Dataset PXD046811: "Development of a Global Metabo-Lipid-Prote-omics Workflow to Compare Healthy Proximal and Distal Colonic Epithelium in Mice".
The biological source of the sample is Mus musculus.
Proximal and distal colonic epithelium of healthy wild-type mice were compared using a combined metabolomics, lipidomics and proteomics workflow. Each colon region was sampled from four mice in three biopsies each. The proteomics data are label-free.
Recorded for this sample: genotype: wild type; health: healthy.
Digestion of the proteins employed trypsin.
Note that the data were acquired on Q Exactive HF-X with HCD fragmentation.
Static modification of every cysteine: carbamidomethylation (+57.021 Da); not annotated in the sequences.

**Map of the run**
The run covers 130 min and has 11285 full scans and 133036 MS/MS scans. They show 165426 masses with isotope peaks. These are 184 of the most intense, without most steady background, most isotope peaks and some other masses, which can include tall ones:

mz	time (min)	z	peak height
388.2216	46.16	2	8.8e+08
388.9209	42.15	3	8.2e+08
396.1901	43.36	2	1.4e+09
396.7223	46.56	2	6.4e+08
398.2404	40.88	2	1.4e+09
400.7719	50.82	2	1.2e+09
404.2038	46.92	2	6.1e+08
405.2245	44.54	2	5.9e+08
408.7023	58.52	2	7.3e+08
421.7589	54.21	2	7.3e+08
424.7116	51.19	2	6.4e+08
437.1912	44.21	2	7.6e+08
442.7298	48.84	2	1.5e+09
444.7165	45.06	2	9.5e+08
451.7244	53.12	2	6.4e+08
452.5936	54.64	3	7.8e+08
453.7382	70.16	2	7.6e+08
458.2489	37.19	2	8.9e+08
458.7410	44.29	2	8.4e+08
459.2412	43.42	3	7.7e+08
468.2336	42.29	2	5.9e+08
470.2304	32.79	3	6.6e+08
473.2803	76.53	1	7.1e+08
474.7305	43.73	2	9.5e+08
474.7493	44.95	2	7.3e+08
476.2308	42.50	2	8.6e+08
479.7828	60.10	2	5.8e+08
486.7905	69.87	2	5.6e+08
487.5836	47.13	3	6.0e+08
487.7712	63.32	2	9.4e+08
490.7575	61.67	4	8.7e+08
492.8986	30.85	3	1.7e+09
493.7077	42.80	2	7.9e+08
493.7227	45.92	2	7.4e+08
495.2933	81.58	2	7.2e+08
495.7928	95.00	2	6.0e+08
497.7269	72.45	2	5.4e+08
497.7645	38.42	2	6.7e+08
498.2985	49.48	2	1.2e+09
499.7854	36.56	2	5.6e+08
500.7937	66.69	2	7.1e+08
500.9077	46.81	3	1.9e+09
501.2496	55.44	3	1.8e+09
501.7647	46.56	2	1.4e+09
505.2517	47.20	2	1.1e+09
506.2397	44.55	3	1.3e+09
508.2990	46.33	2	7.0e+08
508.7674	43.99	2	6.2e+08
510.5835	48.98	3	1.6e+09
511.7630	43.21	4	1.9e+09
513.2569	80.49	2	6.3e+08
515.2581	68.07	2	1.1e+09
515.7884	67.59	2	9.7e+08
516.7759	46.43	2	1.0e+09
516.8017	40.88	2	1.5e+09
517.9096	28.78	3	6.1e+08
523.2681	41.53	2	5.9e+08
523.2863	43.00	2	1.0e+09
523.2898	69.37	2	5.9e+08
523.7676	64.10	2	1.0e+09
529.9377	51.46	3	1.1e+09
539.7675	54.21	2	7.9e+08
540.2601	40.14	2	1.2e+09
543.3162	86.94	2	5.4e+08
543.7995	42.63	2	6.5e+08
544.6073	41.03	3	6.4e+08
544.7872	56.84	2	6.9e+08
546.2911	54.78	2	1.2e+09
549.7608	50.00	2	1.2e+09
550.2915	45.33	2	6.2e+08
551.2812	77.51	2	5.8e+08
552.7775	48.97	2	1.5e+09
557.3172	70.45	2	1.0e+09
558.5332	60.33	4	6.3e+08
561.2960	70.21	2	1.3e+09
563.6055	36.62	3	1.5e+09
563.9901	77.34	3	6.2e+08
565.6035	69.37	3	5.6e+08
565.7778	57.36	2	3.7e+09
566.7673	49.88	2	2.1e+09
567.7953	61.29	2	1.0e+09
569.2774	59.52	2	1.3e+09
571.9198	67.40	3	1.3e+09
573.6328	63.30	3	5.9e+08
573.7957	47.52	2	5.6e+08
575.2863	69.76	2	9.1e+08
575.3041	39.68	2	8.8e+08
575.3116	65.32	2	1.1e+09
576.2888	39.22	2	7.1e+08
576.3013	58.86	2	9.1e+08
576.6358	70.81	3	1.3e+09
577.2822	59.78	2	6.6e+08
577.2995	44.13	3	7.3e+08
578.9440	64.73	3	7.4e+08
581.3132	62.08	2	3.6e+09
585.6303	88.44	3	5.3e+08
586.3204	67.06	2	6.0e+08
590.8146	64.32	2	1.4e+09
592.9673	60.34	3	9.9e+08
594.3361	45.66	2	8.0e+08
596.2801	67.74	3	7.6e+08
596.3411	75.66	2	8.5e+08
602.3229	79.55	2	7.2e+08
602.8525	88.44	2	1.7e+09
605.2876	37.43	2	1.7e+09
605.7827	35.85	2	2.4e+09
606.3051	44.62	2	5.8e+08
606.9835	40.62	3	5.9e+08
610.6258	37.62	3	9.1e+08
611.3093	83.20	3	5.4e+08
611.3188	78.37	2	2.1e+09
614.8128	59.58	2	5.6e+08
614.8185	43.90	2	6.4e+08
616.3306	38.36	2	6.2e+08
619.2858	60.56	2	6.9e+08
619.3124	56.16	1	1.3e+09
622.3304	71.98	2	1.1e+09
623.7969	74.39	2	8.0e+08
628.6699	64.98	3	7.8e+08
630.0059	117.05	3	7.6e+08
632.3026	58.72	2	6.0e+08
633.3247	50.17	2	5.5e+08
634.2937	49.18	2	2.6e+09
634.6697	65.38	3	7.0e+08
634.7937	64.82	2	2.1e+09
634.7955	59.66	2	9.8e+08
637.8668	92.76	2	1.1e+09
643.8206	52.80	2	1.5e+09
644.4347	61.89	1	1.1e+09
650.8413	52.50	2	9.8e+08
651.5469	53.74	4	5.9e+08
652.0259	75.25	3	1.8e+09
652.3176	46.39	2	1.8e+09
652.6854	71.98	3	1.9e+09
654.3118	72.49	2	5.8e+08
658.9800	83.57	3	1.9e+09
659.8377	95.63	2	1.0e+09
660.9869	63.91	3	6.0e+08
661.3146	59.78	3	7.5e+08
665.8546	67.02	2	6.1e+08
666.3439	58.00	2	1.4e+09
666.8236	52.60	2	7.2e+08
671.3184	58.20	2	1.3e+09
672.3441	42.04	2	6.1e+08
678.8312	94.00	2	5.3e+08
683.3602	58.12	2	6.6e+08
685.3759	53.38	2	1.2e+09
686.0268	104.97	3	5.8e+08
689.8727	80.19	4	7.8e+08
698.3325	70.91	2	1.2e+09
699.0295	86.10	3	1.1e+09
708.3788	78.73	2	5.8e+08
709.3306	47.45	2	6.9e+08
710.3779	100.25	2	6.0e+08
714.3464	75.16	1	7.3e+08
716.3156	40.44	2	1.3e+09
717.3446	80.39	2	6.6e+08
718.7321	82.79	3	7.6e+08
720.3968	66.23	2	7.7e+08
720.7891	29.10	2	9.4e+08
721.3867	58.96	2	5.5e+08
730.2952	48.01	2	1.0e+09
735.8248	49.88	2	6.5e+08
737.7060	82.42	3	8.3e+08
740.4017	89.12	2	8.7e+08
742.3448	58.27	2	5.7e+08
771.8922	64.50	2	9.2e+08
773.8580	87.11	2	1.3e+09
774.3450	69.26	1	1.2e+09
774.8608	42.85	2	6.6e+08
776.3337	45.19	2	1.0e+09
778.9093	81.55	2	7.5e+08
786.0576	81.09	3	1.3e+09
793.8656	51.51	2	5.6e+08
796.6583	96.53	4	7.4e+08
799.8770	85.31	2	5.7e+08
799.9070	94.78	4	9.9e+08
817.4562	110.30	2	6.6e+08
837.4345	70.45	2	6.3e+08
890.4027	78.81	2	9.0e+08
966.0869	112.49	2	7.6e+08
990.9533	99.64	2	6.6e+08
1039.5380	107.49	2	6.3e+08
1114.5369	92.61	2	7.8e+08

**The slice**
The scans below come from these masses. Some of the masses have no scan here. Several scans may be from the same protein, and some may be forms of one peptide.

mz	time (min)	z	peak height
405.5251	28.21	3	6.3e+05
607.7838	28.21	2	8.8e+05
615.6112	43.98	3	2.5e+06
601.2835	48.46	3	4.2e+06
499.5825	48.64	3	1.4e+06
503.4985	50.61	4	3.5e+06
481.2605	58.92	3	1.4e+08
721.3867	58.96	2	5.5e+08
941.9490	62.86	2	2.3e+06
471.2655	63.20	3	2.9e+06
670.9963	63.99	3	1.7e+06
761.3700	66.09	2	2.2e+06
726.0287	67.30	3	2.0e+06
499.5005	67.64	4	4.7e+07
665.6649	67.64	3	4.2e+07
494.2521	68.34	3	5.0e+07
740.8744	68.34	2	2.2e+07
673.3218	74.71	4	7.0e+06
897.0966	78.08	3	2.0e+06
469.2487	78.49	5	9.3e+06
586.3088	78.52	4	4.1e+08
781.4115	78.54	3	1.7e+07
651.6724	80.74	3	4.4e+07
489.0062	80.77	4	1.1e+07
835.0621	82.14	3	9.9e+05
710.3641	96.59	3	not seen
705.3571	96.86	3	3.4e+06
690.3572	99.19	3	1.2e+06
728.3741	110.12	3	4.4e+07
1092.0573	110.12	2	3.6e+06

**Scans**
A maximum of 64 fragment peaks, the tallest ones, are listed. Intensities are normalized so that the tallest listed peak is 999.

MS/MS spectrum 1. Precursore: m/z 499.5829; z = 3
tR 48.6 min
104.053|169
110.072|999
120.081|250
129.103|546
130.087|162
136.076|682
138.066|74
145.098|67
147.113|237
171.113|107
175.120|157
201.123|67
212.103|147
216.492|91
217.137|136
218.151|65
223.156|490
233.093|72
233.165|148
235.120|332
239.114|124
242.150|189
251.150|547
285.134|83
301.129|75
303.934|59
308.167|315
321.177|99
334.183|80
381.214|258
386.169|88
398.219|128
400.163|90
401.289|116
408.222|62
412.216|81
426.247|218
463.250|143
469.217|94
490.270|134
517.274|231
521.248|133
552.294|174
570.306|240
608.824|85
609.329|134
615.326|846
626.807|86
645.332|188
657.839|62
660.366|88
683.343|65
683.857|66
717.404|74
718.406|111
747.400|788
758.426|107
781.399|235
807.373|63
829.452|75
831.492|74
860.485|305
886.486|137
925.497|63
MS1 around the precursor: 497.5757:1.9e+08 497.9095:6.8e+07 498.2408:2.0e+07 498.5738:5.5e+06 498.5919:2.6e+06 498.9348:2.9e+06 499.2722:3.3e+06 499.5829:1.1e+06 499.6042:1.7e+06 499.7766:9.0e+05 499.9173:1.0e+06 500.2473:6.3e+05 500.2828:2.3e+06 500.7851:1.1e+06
Call: MLKAEM[Oxidation]EDLVSSK, probable
Peak labels: {"y1 +K": 147.113, "y3 +SS": 321.177, "y11++": 626.807, "y12++ +L": 683.343, "y1-H2O": 129.103, "y1-NH3": 130.087, "b4-H2O": 426.247, "a2": 217.137, "Imm-M": 104.053}
Likely also present: LFHTAPNVPHYAK (3+, m/z 498.93): y2 218.151, y3 381.214, b3 398.219, b5 570.306, y5 615.326, b7 781.399

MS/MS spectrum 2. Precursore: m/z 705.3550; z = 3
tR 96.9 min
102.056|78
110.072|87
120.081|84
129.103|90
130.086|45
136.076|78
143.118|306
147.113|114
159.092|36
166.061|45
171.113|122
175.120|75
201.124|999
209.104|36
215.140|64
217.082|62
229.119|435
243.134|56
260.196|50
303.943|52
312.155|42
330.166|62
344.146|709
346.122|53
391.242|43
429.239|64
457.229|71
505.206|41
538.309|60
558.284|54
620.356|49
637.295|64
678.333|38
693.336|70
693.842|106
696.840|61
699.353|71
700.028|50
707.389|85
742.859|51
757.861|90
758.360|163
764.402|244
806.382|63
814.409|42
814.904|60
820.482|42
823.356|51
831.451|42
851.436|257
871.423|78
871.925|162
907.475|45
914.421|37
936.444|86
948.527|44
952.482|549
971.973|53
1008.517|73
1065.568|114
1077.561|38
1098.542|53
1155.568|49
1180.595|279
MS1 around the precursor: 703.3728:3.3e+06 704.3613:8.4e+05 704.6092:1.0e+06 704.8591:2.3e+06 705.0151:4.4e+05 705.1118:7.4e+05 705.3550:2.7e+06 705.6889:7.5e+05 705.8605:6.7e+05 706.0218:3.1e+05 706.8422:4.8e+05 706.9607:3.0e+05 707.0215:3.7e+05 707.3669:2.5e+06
Call: [Formyl]-HTQAVEELTEQLEQFKR, unlikely
Peak labels: {"y1 +R": 175.120, "y5": 707.389, "y6 +L": 820.482, "y7 +Q": 948.527, "y8 +E": 1077.561, "b1 +[Formyl]-H": 166.061, "b7": 823.356, "b8 +L": 936.444, "y14-H2O++": 851.436, "prec-H2O+++": 699.353, "Imm-E": 102.056, "Imm-H": 110.072, "Imm-F": 120.081}

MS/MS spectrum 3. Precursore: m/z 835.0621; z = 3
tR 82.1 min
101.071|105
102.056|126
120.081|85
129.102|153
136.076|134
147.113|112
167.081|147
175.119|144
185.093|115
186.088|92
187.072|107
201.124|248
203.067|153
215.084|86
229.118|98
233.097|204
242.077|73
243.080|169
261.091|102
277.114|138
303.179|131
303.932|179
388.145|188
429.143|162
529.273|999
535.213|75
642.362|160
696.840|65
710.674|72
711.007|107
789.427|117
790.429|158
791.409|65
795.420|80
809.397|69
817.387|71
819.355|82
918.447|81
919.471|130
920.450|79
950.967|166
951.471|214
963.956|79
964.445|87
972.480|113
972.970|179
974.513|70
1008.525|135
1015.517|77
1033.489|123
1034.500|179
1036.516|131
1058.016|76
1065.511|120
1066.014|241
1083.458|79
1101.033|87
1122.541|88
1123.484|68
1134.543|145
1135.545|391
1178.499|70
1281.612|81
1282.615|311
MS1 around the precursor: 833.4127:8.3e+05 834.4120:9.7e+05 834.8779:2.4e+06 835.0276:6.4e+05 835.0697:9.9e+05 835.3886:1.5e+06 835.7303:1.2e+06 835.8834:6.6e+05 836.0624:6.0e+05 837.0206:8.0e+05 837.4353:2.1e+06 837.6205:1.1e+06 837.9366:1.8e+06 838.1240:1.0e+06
Call: unknown

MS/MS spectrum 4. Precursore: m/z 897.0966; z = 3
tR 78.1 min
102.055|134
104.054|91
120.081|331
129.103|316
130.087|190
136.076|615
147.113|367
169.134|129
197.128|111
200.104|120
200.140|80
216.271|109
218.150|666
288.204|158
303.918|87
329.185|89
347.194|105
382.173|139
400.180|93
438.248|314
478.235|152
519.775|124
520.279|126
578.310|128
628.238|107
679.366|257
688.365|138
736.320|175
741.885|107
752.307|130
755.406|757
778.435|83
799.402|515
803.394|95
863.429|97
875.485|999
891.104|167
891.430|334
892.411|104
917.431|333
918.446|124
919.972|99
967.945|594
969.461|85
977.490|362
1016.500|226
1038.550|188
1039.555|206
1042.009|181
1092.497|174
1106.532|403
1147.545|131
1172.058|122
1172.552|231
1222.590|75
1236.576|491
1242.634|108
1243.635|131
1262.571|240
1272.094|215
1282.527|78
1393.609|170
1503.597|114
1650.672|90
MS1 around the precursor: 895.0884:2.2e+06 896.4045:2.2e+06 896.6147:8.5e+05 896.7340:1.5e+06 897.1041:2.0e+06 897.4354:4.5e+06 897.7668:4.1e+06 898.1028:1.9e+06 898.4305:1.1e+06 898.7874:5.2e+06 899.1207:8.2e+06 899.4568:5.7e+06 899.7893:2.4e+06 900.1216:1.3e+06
Call: LRQLEDERNSLQDQLDEEMEAK, confident
Peak labels: {"y1 +K": 147.113, "y2 +A": 218.150, "y3 +E": 347.194, "y4 +M": 478.235, "y6 +EE": 736.320, "y9 +QLD": 1092.497, "y16++": 967.945, "b6": 755.406, "b12++": 741.885, "b13++ +D": 799.402, "b14++ +Q": 863.429, "b15++ +L": 919.972, "b16++ +D": 977.490, "b17++ +E": 1042.009, "b18++ +E": 1106.532, "b19++ +M": 1172.058, "b20++ +E": 1236.576, "b21++ +A": 1272.094, "y1-H2O": 129.103, "y1-NH3": 130.087, "y2-H2O": 200.140, "y3-H2O": 329.185, "prec-H2O+++": 891.104, "prec-NH3+++": 891.430, "Imm-E": 102.055, "Imm-M": 104.054, "b19++ M+1": 1172.552}

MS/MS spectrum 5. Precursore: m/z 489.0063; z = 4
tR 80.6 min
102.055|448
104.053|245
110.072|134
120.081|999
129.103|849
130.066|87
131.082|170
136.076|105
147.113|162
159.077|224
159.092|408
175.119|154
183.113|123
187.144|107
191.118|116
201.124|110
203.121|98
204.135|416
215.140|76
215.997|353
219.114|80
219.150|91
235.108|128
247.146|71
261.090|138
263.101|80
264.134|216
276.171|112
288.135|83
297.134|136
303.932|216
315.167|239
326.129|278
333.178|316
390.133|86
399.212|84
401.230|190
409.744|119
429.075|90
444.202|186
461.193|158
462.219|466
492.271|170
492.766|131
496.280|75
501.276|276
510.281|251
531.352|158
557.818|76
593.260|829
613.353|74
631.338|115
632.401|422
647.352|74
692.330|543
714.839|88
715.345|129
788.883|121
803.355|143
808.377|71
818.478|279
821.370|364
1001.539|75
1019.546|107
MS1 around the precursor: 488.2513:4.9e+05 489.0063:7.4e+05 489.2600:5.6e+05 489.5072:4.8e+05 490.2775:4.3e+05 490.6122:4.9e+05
Call: KKLQDFASTIEVMEEGK, confident
Peak labels: {"y1 +K": 147.113, "y2 +G": 204.135, "y3 +E": 333.178, "y4 +E": 462.219, "y5 +M": 593.260, "y5++": 297.134, "y6 +V": 692.330, "y7 +E": 821.370, "b2++ +KK": 129.103, "b9": 1019.546, "b9++": 510.281, "b11++ +IE": 631.338, "y3-H2O": 315.167, "y7-H2O": 803.355, "b9-H2O": 1001.539, "b9-H2O++": 501.276, "b10-H2O++": 557.818, "int(AS-CO)": 131.082, "int(AS)": 159.077, "int(TI-CO)": 187.144, "int(FA-CO)": 191.118, "int(TI)": 215.140, "int(FA)": 219.114, "int(DF-CO)": 235.108, "int(ME)": 261.090, "int(DF)": 263.101, "int(MEE)": 390.133, "Imm-E": 102.055, "Imm-M": 104.053, "Imm-F": 120.081}

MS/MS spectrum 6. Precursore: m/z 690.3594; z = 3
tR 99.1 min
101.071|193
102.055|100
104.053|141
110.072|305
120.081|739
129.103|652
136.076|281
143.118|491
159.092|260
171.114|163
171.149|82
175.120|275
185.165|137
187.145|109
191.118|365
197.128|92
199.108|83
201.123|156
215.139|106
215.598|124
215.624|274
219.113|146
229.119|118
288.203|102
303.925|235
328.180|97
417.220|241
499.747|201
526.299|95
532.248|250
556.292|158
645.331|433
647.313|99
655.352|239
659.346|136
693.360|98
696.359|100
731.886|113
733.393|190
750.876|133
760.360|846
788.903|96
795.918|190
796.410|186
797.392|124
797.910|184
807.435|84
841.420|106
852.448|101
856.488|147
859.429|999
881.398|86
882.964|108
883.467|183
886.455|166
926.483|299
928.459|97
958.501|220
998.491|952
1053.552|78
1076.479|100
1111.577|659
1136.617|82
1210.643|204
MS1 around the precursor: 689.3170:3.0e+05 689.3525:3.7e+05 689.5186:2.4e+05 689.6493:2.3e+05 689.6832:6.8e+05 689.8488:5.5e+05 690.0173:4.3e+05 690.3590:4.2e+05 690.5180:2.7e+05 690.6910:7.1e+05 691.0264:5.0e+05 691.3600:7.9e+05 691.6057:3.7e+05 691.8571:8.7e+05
Call: RLQQELDDLVVDLDNQR, confident
Peak labels: {"y1 +R": 175.120, "y3 +NQ": 417.220, "y4 +D": 532.248, "y5 +L": 645.331, "y6 +D": 760.360, "y7 +V": 859.429, "y8 +V": 958.501, "b5": 655.352, "b5++": 328.180, "b7 +LD": 883.467, "b8 +D": 998.491, "b8++": 499.747, "b9 +L": 1111.577, "b9++": 556.292, "b10 +V": 1210.643, "y7-H2O": 841.420, "b3-NH3++": 191.118, "int(LD-CO)": 201.123, "int(LD)": 229.119, "Imm-Q": 101.071, "Imm-E": 102.055}

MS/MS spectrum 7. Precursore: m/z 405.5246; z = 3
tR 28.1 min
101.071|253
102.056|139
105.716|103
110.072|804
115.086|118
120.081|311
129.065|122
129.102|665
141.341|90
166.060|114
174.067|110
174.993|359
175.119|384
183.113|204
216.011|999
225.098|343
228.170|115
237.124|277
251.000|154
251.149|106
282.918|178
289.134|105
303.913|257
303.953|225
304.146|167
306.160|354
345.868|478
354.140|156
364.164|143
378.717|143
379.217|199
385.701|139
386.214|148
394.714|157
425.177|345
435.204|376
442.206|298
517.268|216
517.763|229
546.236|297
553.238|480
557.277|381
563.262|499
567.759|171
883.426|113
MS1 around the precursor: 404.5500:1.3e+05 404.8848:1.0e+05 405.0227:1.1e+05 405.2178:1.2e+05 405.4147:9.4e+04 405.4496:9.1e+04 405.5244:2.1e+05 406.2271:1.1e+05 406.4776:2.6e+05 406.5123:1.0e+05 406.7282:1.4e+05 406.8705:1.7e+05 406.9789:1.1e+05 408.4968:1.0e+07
Call: SHEAQVQEMR, confident
Peak labels: {"y1 +R": 175.119, "y2 +M": 306.160, "y3 +E": 435.204, "y4 +Q": 563.262, "b2 +SH": 225.098, "b3 +E": 354.140, "b4 +A": 425.177, "b5 +Q": 553.238, "y2-NH3": 289.134, "y4-NH3": 546.236, "Imm-Q": 101.071, "Imm-E": 102.056, "Imm-H": 110.072}

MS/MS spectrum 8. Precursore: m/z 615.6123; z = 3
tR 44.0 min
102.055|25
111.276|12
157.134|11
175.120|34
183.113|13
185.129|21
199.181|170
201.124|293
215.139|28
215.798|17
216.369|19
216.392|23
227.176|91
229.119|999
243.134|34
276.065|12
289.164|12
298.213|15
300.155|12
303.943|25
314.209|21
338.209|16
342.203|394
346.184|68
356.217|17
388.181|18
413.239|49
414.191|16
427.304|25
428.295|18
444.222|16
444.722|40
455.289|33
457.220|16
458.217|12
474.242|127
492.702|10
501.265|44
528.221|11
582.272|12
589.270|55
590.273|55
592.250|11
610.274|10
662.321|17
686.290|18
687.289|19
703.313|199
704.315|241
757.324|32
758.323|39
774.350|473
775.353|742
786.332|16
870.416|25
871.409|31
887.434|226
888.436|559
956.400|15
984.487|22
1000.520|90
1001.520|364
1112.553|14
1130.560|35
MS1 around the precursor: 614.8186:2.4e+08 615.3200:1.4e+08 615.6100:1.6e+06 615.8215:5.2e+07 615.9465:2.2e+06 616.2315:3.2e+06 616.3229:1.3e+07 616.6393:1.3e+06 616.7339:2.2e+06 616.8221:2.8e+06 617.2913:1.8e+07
Call: DEETRSHEAQVQEMR, unlikely
Peak labels: {"y1 +R": 175.120, "y5": 662.321, "b8++": 492.702, "b9++ +A": 528.221, "b10++ +Q": 592.250, "Imm-E": 102.055}

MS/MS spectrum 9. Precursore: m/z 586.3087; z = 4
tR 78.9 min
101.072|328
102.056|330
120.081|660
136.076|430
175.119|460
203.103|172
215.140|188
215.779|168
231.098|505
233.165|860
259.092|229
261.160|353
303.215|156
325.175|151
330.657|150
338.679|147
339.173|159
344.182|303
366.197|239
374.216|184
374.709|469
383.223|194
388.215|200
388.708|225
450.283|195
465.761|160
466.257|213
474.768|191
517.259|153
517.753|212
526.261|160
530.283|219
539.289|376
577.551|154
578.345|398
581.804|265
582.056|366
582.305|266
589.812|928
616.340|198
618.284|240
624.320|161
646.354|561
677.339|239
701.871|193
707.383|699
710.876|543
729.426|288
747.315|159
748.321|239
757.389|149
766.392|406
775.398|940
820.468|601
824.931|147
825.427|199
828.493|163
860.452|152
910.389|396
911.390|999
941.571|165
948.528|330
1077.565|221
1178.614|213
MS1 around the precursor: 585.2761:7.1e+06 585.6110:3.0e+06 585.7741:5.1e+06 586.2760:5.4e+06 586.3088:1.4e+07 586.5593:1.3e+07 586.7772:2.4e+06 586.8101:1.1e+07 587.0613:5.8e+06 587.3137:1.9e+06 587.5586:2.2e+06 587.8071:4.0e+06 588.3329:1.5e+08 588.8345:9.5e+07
Call: QKHTQAVEELTEQLEQFKR, confident
Peak labels: {"y1 +R": 175.119, "y2 +K": 303.215, "y3 +F": 450.283, "y4 +Q": 578.345, "y5 +E": 707.383, "y6 +L": 820.468, "y7 +Q": 948.528, "y7++": 474.768, "y8 +E": 1077.565, "y8++": 539.289, "y9 +T": 1178.614, "y9++": 589.812, "y10++ +L": 646.354, "y11++ +E": 710.876, "y12++ +E": 775.398, "y13++ +V": 824.931, "y14++ +A": 860.452, "b9++": 526.261, "y7-H2O++": 465.761, "y7-NH3++": 466.257, "y8-H2O++": 530.283, "y11-H2O++": 701.871, "y12-H2O++": 766.392, "b2-H2O++": 120.081, "b6-NH3": 677.339, "b6-H2O++": 338.679, "b6-NH3++": 339.173, "b7-H2O++": 388.215, "b7-NH3++": 388.708, "b9-NH3++": 517.753, "b11-H2O++": 624.320, "a1": 101.072, "prec-H2O++++": 581.804, "prec-NH3++++": 582.056, "int(LT)": 215.140, "int(EE)": 259.092, "Imm-E": 102.056, "prec-NH3++++ M+1": 582.305, "y13++ M+1": 825.427}
Likely also present: TELVLLEQAR (2+, m/z 586.34): b2 231.098, b3 344.182, y3 374.216, y5 616.340, y6 729.426, y7 828.493

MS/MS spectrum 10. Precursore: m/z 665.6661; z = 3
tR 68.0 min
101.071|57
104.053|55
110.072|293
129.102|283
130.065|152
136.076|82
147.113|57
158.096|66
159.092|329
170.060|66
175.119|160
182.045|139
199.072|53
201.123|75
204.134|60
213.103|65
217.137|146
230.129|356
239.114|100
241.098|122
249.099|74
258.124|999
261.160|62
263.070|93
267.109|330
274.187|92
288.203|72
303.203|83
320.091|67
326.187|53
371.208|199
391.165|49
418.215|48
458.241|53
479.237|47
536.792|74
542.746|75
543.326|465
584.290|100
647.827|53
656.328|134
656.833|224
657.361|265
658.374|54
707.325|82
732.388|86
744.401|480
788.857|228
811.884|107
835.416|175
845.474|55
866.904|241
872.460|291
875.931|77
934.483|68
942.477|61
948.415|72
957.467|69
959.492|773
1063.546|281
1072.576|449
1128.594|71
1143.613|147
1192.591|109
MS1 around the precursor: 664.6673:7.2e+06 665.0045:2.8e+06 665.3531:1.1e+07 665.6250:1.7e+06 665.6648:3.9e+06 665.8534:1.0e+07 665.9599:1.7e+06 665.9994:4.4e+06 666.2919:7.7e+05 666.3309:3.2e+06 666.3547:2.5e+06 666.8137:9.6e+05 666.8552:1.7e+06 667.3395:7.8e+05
Call: MLKAEMEDLVSSKDDVGK, probable
Peak labels: {"y1 +K": 147.113, "y2 +G": 204.134, "y3 +V": 303.203, "y8": 835.416, "y8++": 418.215, "y9 +V": 934.483, "y15++": 811.884, "y16++ +K": 875.931, "y16+++": 584.290, "b8": 948.415, "y1-H2O": 129.102, "y5-H2O++": 258.124, "a2": 217.137, "Imm-M": 104.053}
Likely also present: WALSQSNPSALR (2+, m/z 665.35): y1 175.119, y2 288.203, b3 371.208, b4 458.241, y5 543.326, y7 744.401, y8 872.460, y9 959.492, y10 1072.576, y11 1143.613

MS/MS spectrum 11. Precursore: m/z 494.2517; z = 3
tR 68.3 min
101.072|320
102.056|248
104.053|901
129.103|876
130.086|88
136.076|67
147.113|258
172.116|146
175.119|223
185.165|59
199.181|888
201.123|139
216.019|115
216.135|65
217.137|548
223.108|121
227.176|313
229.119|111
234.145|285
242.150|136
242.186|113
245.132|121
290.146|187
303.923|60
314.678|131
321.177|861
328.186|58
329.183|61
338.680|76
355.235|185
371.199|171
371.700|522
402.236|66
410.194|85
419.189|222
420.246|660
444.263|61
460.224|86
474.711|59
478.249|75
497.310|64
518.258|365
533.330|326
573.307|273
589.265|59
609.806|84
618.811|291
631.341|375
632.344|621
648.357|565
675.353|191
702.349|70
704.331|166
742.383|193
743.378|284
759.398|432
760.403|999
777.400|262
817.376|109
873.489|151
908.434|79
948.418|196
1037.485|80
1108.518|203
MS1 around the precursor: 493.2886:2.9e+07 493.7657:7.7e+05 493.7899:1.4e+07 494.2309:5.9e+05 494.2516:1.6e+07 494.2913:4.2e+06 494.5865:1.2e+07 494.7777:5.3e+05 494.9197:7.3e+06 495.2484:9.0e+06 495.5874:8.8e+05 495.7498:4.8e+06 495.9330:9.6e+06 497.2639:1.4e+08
Relative to scan 1, this peptide measures about 15.99 Da lighter. Shared peaks include scan 1's y1 and y3. Shifted by that mass, divided by the ion's charge: that scan's y11++ to 618.811, y12++ to 675.353.
Call: MLKAEMEDLVSSK, confident
Peak labels: {"y1 +K": 147.113, "y2 +S": 234.145, "y3 +S": 321.177, "y4 +V": 420.246, "y5 +L": 533.330, "y6 +D": 648.357, "y7 +E": 777.400, "y8 +M": 908.434, "y9 +E": 1037.485, "y10 +A": 1108.518, "y11++ +K": 618.811, "y12++ +L": 675.353, "b2 +ML": 245.132, "b4 +KA": 444.263, "b5 +E": 573.307, "b8 +MED": 948.418, "b8++": 474.711, "y1-H2O": 129.103, "y1-NH3": 130.086, "y2-H2O": 216.135, "y4-H2O": 402.236, "y11-H2O++": 609.806, "a2": 217.137, "int(DL-CO)": 201.123, "int(DL)": 229.119, "int(LK)": 242.186, "int(DLV)": 328.186, "int(KAE)": 329.183, "int(KAEM)": 460.224, "Imm-E": 102.056, "Imm-M": 104.053}
Likely also present: LLQLVEDR (2+, m/z 493.29): y1 175.119, b2 227.176, y2 290.146, b3 355.235, y3 419.189, y4 518.258, y5 631.341, y6 759.398

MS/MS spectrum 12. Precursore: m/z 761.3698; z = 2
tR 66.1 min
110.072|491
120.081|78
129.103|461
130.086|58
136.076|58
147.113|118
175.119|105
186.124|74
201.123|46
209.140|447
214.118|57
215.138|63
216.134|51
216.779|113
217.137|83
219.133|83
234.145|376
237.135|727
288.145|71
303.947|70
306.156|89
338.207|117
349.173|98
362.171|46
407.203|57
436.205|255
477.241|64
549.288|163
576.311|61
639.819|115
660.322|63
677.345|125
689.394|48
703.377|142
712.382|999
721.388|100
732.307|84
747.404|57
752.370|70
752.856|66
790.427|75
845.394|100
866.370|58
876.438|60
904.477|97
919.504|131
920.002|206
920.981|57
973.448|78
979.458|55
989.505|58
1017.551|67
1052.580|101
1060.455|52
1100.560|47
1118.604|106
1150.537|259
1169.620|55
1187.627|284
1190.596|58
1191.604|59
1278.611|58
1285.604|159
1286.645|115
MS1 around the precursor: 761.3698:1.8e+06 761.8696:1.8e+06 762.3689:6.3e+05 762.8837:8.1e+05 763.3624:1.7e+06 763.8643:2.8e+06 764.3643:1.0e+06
Call: HVS[Phospho]TLNIQLSDSK, confident
Peak labels: {"y1 +K": 147.113, "y2 +S": 234.145, "y3 +D": 349.173, "y4 +S": 436.205, "y5 +L": 549.288, "y6 +Q": 677.345, "y7 +I": 790.427, "y8 +N": 904.477, "y9 +L": 1017.551, "y10 +T": 1118.604, "y11 +S[Phospho]": 1285.604, "b2 +HV": 237.135, "b6": 732.307, "b7 +I": 845.394, "b8 +Q": 973.448, "y1-H2O": 129.103, "y1-NH3": 130.086, "y2-H2O": 216.134, "y6-NH3": 660.322, "y11-H3PO4": 1187.627, "b3-H3PO4": 306.156, "b4-H3PO4": 407.203, "b7-H3PO4": 747.404, "a2": 209.140, "prec-H3PO4++": 712.382, "prec-H2O++": 752.370, "prec-NH3++": 752.856, "int(LS)": 201.123, "int(TL)": 215.138, "Imm-H": 110.072}

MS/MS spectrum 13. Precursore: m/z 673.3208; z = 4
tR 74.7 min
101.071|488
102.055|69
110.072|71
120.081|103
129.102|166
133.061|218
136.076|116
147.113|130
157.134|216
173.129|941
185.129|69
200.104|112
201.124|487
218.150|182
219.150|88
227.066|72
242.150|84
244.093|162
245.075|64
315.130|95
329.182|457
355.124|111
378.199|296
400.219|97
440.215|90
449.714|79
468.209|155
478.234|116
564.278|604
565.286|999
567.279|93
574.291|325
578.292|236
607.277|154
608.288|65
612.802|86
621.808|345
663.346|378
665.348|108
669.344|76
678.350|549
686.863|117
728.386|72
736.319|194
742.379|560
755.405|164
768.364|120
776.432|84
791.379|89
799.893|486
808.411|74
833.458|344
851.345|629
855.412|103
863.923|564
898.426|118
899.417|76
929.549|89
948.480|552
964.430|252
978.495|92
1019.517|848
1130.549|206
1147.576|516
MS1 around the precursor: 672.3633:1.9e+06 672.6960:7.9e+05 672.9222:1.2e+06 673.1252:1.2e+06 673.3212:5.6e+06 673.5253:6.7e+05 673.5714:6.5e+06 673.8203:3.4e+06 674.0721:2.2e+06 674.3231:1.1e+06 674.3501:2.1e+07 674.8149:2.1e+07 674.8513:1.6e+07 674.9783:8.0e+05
Against scan 4, this peptide measures about 0.99 Da heavier. Recurring here: that scan's b6, y1, y2, y4 and y6. Moved by the same mass, divided by the ion's charge: scan 4's b12++ to 742.379, b13++ to 799.893, b14++ to 863.923.
Call: LRQLEDERN[Deamidated]SLQDQLDEEMEAK, probable
Peak labels: {"y1 +K": 147.113, "y2 +A": 218.150, "y4 +ME": 478.234, "y5 +E": 607.277, "y6 +E": 736.319, "y7 +D": 851.345, "y8 +L": 964.430, "b6": 755.405, "b9++ +ERN[Deamidated]": 578.292, "b10++ +S": 621.808, "b11++ +L": 678.350, "b12++ +Q": 742.379, "b13++ +D": 799.893, "b14++ +Q": 863.923, "y1-H2O": 129.102, "y2-NH3": 201.124, "y3-H2O": 329.182, "b10-H2O++": 612.802, "b11-H2O++": 669.344, "b13-NH3++": 791.379, "b14-NH3++": 855.412, "Imm-Q": 101.071, "Imm-E": 102.055}

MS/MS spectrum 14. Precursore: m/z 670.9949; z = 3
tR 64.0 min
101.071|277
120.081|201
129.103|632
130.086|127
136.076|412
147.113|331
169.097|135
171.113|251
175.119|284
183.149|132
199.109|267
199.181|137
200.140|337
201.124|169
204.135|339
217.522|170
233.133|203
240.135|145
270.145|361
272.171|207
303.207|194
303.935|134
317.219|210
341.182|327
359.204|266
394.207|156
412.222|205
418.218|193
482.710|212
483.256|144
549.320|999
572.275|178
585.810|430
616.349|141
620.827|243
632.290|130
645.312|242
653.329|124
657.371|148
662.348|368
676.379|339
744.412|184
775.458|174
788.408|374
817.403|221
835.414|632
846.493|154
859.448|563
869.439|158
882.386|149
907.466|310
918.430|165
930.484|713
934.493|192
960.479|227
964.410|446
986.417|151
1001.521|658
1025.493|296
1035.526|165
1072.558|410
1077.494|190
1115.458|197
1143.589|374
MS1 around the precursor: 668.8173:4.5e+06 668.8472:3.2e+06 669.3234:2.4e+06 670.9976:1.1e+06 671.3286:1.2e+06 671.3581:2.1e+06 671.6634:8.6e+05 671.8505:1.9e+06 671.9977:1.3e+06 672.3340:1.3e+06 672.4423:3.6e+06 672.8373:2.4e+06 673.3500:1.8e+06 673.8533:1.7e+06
Relative to scan 10, the neutral mass is about 15.99 Da heavier. Recurring here: that scan's y1, y2, y3, y8, y8++ and y9. Moved by the same mass: scan 10's b8 to 964.410.
Call: MLKAEM[Oxidation]EDLVSSKDDVGK, possible or M[Oxidation]LKAEMEDLVSSKDDVGK, unlikely
Peak labels, assuming the first: {"y1 +K": 147.113, "y2 +G": 204.135, "y3 +V": 303.207, "y8": 835.414, "y8++": 418.218, "y9 +V": 934.493, "b8": 964.410, "b8++": 482.710, "b9 +L": 1077.494, "b11++ +VS": 632.290, "y1-H2O": 129.103, "y1-NH3": 130.086, "y8-H2O": 817.403}
Likely also present: TPAAAAAMNLASPR (2+, m/z 671.35): y1 175.119, b2 199.109, b3 270.145, y2 272.171, b4 341.182, y3 359.204, b5 412.222, b6 483.256, y6 657.371, y7 788.408, y8 859.448, y9 930.484, y10 1001.521, y11 1072.558, y12 1143.589

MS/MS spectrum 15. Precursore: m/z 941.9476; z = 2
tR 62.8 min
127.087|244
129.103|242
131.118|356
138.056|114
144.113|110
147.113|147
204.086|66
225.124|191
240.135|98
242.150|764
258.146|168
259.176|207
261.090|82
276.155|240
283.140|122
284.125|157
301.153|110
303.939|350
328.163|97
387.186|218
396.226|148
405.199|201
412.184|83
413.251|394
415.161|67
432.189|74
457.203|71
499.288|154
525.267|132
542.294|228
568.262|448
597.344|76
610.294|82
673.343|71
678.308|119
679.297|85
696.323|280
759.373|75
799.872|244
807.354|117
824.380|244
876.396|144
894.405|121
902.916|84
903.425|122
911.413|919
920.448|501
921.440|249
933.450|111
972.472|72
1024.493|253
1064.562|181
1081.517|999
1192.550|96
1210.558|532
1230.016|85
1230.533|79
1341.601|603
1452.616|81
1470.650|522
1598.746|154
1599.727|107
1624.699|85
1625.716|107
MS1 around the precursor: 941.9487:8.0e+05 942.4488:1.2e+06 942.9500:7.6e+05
Call: LQK[Carbamyl]EMEGLSQQYEEK, probable
Peak labels: {"y1 +K": 147.113, "y2 +E": 276.155, "y3 +E": 405.199, "y4 +Y": 568.262, "y5 +Q": 696.323, "y6 +Q": 824.380, "y7 +S": 911.413, "y8 +L": 1024.493, "y9 +G": 1081.517, "y10 +E": 1210.558, "y11 +M": 1341.601, "y12 +E": 1470.650, "b2 +LQ": 242.150, "b3 +K[Carbamyl]": 413.251, "b4 +E": 542.294, "y1-H2O": 129.103, "y2-H2O": 258.146, "y3-H2O": 387.186, "y5-H2O": 678.308, "y5-NH3": 679.297, "y6-NH3": 807.354, "y10-H2O": 1192.550, "y14-H2O++": 876.396, "b2-NH3": 225.124, "b3-NH3": 396.226, "b4-NH3": 525.267, "int(EM)": 261.090, "int(K[Carbamyl]E-H2O)": 283.140, "int(K[Carbamyl]E)": 301.153, "int(K[Carbamyl]EM)": 432.189}

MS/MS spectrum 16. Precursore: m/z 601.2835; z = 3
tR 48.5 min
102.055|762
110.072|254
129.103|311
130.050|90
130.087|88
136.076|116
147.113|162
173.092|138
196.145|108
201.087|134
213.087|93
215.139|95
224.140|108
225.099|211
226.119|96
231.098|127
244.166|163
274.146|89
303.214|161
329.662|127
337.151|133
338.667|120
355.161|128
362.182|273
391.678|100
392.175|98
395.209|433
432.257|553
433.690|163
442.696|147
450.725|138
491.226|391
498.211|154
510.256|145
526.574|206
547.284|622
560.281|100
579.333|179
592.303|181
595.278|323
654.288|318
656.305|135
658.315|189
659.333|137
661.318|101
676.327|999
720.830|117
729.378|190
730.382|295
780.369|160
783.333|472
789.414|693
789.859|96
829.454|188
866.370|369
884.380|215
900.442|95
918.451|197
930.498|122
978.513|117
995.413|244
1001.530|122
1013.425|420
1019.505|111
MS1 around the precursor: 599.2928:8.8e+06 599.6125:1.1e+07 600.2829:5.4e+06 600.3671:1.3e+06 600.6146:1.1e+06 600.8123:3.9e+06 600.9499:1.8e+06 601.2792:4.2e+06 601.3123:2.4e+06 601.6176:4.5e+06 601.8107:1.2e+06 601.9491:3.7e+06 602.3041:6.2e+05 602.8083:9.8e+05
Call: [Gln->pyro-Glu]-QLHEYETELEDERK, confident
Peak labels: {"y1 +K": 147.113, "y2 +R": 303.214, "y3 +E": 432.257, "y4 +D": 547.284, "y4++": 274.146, "y5 +E": 676.327, "y5++": 338.667, "y6 +L": 789.414, "y6++": 395.209, "y7 +E": 918.451, "y8 +T": 1019.505, "y8++": 510.256, "y10++ +YE": 656.305, "y11++ +E": 720.830, "y12+++ +H": 526.574, "b3 +[Gln->pyro-Glu]-QLH": 362.182, "b4 +E": 491.226, "b5 +Y": 654.288, "b6 +E": 783.333, "b7 +T": 884.380, "b7++": 442.696, "b8 +E": 1013.425, "y1-H2O": 129.103, "y1-NH3": 130.087, "y5-H2O": 658.315, "y5-H2O++": 329.662, "y7-H2O": 900.442, "y7-H2O++": 450.725, "b7-H2O": 866.370, "b7-H2O++": 433.690, "b8-H2O": 995.413, "b8-H2O++": 498.211, "prec-H2O+++": 595.278, "int(ET-H2O)": 213.087, "int(ET)": 231.098, "Imm-E": 102.055, "Imm-H": 110.072, "Imm-Y": 136.076}

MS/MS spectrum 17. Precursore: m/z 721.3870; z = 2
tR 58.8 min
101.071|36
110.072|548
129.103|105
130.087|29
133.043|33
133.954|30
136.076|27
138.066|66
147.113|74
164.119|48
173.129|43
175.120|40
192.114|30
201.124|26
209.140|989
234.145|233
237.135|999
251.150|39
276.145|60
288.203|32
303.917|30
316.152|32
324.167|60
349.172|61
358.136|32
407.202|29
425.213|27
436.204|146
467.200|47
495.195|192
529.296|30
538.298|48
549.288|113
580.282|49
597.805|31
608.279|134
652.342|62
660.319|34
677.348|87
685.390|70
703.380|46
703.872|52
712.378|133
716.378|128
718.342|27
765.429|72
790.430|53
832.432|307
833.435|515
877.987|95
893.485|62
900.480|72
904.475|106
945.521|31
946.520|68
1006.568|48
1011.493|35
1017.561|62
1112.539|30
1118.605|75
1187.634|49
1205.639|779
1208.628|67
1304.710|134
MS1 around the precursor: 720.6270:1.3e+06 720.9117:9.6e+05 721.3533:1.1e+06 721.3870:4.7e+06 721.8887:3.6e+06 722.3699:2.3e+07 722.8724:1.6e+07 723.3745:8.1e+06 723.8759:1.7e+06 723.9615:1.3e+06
Compared with scan 12, the neutral mass is about 79.97 Da lighter. Shared peaks include scan 12's y3, y4, y5, y6, y7, y8, y9 and y10. Moved by the same mass: scan 12's b6 to 652.342, b7 to 765.429, b8 to 893.485, y11 to 1205.639.
Call: HVSTLNIQLSDSK, confident
Peak labels: {"y1 +K": 147.113, "y2 +S": 234.145, "y3 +D": 349.172, "y4 +S": 436.204, "y5 +L": 549.288, "y6 +Q": 677.348, "y7 +I": 790.430, "y8 +N": 904.475, "y9 +L": 1017.561, "y10 +T": 1118.605, "y11 +S": 1205.639, "y12 +V": 1304.710, "b2 +HV": 237.135, "b3 +S": 324.167, "b4 +T": 425.213, "b5 +L": 538.298, "b6 +N": 652.342, "b7 +I": 765.429, "b8 +Q": 893.485, "b9 +L": 1006.568, "b11 +SD": 1208.628, "y1-H2O": 129.103, "y1-NH3": 130.087, "y6-NH3": 660.319, "y11-H2O": 1187.634, "b4-H2O": 407.202, "a2": 209.140, "prec-H2O++": 712.378, "int(LS-CO)": 173.129, "int(LS)": 201.124, "int(LSD)": 316.152, "Imm-Q": 101.071, "Imm-H": 110.072}

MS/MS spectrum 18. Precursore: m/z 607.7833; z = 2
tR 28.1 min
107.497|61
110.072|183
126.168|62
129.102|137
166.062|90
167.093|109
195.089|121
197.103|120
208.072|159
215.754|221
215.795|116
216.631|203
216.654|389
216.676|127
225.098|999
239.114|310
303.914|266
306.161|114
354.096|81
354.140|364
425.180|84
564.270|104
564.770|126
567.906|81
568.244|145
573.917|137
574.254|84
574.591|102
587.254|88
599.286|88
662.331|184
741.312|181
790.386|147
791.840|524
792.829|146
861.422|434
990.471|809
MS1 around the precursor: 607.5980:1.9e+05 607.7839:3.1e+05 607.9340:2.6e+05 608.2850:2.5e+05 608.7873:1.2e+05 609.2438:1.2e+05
The same neutral mass as scan 7, in a different charge state and at about the same time. The peaks in common include that scan's b2, b3, b4 and y2.
Call: SHEAQVQEMR, confident
Peak labels: {"y2 +MR": 306.161, "y5 +VQE": 662.331, "y6 +Q": 790.386, "y7 +A": 861.422, "y8 +E": 990.471, "y9++ +H": 564.270, "b2 +SH": 225.098, "b3 +E": 354.140, "b4 +A": 425.180, "a2": 197.103, "Imm-H": 110.072, "y9++ M+1": 564.770}

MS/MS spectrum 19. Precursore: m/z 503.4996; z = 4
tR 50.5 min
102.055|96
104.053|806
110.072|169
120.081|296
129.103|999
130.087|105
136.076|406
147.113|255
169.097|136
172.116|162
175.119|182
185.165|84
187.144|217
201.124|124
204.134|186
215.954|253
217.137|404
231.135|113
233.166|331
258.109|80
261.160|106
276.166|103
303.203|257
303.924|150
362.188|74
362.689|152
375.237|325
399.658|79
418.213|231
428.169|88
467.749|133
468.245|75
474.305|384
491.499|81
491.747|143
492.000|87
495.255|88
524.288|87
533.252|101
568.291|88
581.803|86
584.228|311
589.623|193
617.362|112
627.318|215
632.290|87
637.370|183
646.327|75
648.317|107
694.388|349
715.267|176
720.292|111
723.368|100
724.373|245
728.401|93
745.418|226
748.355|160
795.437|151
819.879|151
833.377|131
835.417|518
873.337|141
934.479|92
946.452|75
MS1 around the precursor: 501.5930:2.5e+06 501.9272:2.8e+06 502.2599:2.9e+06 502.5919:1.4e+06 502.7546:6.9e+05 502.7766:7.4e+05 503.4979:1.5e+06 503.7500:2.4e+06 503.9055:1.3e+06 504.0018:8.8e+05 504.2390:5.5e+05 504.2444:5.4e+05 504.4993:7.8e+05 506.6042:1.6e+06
Relative to scan 10, the neutral mass is about 15.99 Da heavier. Shared peaks include that scan's y1, y2, y3, y8, y8++ and y9. Shifted by that mass, divided by the ion's charge: scan 10's y15++ to 819.879, y16+++ to 589.623.
Call: MLKAEM[Oxidation]EDLVSSKDDVGK, probable
Peak labels: {"y1 +K": 147.113, "y2 +G": 204.134, "y3 +V": 303.203, "y5 +DD": 533.252, "y8 +SSK": 835.417, "y8++": 418.213, "y9 +V": 934.479, "y9++": 467.749, "y10++ +L": 524.288, "y11++ +D": 581.803, "y12++ +E": 646.327, "y15++ +AEM[Oxidation]": 819.879, "y16+++ +K": 589.623, "y17+++ +L": 627.318, "y1-H2O": 129.103, "y1-NH3": 130.087, "a2": 217.137, "Imm-E": 102.055, "Imm-M": 104.053}
Likely also present: HTDTEMTGYVVTR (3+, m/z 503.91): y1 175.119, y2 276.166, y3 375.237, y4 474.305, b5 584.228, y5 637.370, y6 694.388, y7 795.437, b8 873.337

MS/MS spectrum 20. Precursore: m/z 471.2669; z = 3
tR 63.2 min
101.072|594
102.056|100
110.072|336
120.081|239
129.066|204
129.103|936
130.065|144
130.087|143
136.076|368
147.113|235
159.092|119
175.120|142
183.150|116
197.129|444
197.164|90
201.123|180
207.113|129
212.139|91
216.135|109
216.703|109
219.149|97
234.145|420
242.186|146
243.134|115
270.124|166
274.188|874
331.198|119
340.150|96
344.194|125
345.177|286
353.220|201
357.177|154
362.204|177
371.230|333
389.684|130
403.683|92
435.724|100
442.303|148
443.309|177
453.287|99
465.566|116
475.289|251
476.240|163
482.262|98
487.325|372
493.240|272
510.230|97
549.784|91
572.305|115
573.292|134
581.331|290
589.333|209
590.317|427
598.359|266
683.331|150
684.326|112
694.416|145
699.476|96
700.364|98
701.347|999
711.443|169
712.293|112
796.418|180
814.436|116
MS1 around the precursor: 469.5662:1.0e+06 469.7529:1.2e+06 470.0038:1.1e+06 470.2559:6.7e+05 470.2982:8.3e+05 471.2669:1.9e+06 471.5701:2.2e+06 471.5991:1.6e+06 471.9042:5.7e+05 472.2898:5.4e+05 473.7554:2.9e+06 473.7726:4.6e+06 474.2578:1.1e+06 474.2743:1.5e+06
Call: KLEVQLQ[Ammonia-loss]DLQSK, likely
Peak labels: {"y1 +K": 147.113, "y2 +S": 234.145, "y3 +Q": 362.204, "y4 +L": 475.289, "y5 +D": 590.317, "y6 +Q[Ammonia-loss]": 701.347, "y7 +L": 814.436, "b2 +KL": 242.186, "b3 +E": 371.230, "b5 +VQ": 598.359, "b6 +L": 711.443, "y1-H2O": 129.103, "y1-NH3": 130.087, "y2-H2O": 216.135, "y3-H2O": 344.194, "y3-NH3": 345.177, "y5-H2O": 572.305, "y5-NH3": 573.292, "y6-H2O": 683.331, "y6-NH3": 684.326, "y7-H2O": 796.418, "b3-H2O": 353.220, "b5-NH3": 581.331, "b6-NH3": 694.416, "int(LQ[Ammonia-loss]D)": 340.150, "int(EVQ)": 357.177, "Imm-Q": 101.072, "Imm-E": 102.056}

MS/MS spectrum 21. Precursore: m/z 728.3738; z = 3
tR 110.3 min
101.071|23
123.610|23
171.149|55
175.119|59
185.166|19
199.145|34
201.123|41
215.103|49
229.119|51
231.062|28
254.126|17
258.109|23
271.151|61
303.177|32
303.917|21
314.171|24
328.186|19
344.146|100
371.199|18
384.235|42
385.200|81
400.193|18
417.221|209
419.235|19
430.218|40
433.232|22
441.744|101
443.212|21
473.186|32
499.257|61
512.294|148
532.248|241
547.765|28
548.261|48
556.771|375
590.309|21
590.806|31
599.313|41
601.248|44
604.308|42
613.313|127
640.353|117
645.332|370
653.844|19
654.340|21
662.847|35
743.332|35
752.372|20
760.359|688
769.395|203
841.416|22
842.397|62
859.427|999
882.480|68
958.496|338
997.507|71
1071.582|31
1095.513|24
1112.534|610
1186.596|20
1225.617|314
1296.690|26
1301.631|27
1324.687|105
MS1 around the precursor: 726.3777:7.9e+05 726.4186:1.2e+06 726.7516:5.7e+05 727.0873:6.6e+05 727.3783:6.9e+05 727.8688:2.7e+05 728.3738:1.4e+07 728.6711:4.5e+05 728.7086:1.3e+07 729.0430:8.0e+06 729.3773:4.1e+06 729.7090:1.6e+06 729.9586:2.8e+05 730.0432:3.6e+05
Relative to scan 6, this peptide measures about 114.04 Da heavier. The peaks in common include that scan's y1, y3, y4, y5, y6, y7 and y8. Shifted by that mass, divided by the ion's charge: that scan's b5 to 769.395 (b6 here), b5++ to 385.200 (b6++ here), b7 to 997.507 (b8 here), b8 to 1112.534 (b9 here), b8++ to 556.771 (b9++ here).
Call: NRLQQELDDLVVDLDNQR, confident
Peak labels: {"y1 +R": 175.119, "y2 +Q": 303.177, "y3 +N": 417.221, "y4 +D": 532.248, "y5 +L": 645.332, "y6 +D": 760.359, "y7 +V": 859.427, "y7++": 430.218, "y8 +V": 958.496, "y9 +L": 1071.582, "y11 +DD": 1301.631, "b2 +NR": 271.151, "b3 +L": 384.235, "b4 +Q": 512.294, "b5 +Q": 640.353, "b6 +E": 769.395, "b6++": 385.200, "b7 +L": 882.480, "b7++": 441.744, "b8 +D": 997.507, "b8++": 499.257, "b9 +D": 1112.534, "b9++": 556.771, "b10 +L": 1225.617, "b10++": 613.313, "b11 +V": 1324.687, "b11++": 662.847, "y3-NH3": 400.193, "y6-NH3": 743.332, "y7-H2O": 841.416, "y7-NH3": 842.397, "b2-NH3": 254.126, "b6-NH3": 752.372, "b7-NH3++": 433.232, "b9-NH3": 1095.513, "b9-H2O++": 547.765, "b9-NH3++": 548.261, "b10-H2O++": 604.308, "b11-H2O++": 653.844, "b11-NH3++": 654.340, "a11": 1296.690, "int(VV-CO)": 171.149, "int(VV)": 199.145, "int(LD-CO)": 201.123, "int(VD)": 215.103, "int(LD)": 229.119, "int(DD)": 231.062, "int(QE)": 258.109, "int(VVD)": 314.171, "int(DLV)": 328.186, "int(LDD)": 344.146, "int(DDLV)": 443.212, "int(ELDD)": 473.186, "Imm-Q": 101.071}

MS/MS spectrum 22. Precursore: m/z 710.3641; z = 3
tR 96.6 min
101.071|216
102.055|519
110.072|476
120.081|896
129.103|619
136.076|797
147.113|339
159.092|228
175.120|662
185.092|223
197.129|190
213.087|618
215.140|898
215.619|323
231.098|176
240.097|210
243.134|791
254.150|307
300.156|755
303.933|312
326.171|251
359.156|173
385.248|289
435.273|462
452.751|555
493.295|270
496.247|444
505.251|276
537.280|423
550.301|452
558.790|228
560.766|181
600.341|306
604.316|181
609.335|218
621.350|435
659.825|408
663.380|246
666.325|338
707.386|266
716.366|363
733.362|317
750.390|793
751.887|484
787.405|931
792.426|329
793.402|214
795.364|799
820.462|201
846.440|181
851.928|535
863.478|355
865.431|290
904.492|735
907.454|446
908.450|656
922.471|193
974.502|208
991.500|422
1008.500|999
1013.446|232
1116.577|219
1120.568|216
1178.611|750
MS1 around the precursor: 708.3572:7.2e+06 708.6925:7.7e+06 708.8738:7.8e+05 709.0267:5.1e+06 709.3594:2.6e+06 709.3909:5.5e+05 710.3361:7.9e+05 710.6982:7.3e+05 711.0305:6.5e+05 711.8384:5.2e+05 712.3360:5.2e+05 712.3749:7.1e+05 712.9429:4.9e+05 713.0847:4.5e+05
Call: HTQAVEELTEQLEQFK[Carbamyl]R, probable
Peak labels: {"y1 +R": 175.120, "y3 +FK[Carbamyl]": 493.295, "y4 +Q": 621.350, "y5 +E": 750.390, "y6 +L": 863.478, "y8 +EQ": 1120.568, "y13++": 846.440, "b5": 537.280, "b6 +E": 666.325, "b7 +E": 795.364, "b8 +L": 908.450, "b9++ +T": 505.251, "y4-NH3": 604.316, "y5-NH3": 733.362, "y7-NH3": 974.502, "b9-H2O": 991.500, "b9-H2O++": 496.247, "b10-H2O++": 560.766, "int(AVE)": 300.156, "int(TEQ)": 359.156, "Imm-Q": 101.071, "Imm-E": 102.055, "Imm-H": 110.072, "Imm-F": 120.081}

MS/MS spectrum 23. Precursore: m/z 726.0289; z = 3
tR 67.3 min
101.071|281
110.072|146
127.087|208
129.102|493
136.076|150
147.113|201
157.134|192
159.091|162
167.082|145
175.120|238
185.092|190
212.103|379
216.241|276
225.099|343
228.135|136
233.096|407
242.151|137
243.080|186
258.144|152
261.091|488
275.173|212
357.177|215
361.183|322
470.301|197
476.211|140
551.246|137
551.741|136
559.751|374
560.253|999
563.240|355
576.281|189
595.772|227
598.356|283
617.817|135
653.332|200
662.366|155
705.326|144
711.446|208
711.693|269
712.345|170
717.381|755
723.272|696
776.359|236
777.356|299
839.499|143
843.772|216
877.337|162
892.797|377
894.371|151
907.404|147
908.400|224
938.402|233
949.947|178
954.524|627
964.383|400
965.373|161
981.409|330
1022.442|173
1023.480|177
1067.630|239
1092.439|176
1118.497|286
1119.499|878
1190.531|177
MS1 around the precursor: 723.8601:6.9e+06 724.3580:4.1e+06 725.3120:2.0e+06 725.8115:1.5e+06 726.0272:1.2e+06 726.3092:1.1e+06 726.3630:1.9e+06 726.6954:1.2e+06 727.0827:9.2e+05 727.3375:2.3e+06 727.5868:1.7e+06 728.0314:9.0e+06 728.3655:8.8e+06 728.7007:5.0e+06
Call: KLEVQLQDLQSK[Carbamyl]CSDGER, probable
Peak labels: {"y1 +R": 175.120, "y3 +GE": 361.183, "y4 +D": 476.211, "y5 +S": 563.240, "y6 +C": 723.272, "y7 +K[Carbamyl]": 894.371, "y8 +S": 981.409, "b4": 470.301, "b5 +Q": 598.356, "b6 +L": 711.446, "b7 +Q": 839.499, "b8 +D": 954.524, "b9 +L": 1067.630, "y7-NH3": 877.337, "y8-NH3": 964.383, "y9-NH3": 1092.439, "int(EVQ)": 357.177, "Imm-Q": 101.071}

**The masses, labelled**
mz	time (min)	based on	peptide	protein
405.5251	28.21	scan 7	SHEAQVQEMR	Myh11
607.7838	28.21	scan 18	SHEAQVQEMR	Myh11
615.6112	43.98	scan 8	DEETRSHEAQVQEMR (only a guess)	Myh11, if the peptide is right
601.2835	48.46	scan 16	[Gln->pyro-Glu]-QLHEYETELEDERK	Myh11
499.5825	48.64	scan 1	MLKAEM[Oxidation]EDLVSSK	Myh11
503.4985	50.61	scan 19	MLKAEM[Oxidation]EDLVSSKDDVGK	Myh11
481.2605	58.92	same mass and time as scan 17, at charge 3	HVSTLNIQLSDSK	Myh11
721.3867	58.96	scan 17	HVSTLNIQLSDSK	Myh11
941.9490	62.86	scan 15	LQK[Carbamyl]EMEGLSQQYEEK	Myh11
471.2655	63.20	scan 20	KLEVQLQ[Ammonia-loss]DLQSK (uncertain)	Myh11, if the peptide is right
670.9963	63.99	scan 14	MLKAEM[Oxidation]EDLVSSKDDVGK (site uncertain)	Myh11
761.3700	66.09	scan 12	HVS[Phospho]TLNIQLSDSK	Myh11
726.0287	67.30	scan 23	KLEVQLQDLQSK[Carbamyl]CSDGER	Myh11
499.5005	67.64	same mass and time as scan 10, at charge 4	MLKAEMEDLVSSKDDVGK	Myh11
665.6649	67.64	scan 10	MLKAEMEDLVSSKDDVGK	Myh11
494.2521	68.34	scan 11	MLKAEMEDLVSSK	Myh11
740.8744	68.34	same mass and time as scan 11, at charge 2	MLKAEMEDLVSSK	Myh11
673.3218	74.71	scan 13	LRQLEDERN[Deamidated]SLQDQLDEEMEAK	Myh11
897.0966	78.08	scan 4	LRQLEDERNSLQDQLDEEMEAK	Myh11
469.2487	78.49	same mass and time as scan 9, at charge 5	QKHTQAVEELTEQLEQFKR	Myh11
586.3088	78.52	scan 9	QKHTQAVEELTEQLEQFKR	Myh11
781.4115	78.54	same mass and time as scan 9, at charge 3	QKHTQAVEELTEQLEQFKR	Myh11
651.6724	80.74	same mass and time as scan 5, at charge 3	KKLQDFASTIEVMEEGK	Myh11
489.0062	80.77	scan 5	KKLQDFASTIEVMEEGK	Myh11
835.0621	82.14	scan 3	unassigned	-
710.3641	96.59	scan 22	HTQAVEELTEQLEQFK[Carbamyl]R	Myh11
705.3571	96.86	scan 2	[Formyl]-HTQAVEELTEQLEQFKR (only a guess)	Myh11, if the peptide is right
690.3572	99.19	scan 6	RLQQELDDLVVDLDNQR	Myh11
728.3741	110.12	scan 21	NRLQQELDDLVVDLDNQR	Myh11
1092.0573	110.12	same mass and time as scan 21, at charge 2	NRLQQELDDLVVDLDNQR	Myh11

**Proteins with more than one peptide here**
- Scans 1, 4, 5, 6, 7, 9, 10, 11, 12, 13, 14, 15, 16, 17, 18, 19, 21, 22 and 23: 13 peptides of Myosin-11 (Myh11, O08638). These scans cover residues 1189-1217, 1256-1273, 1338-1359, 1365-1394, 1397-1411, 1423-1440, 1508-1525 and 1597-1610 of its 1972 residues. Scans 2, 8 and 20 may belong here too.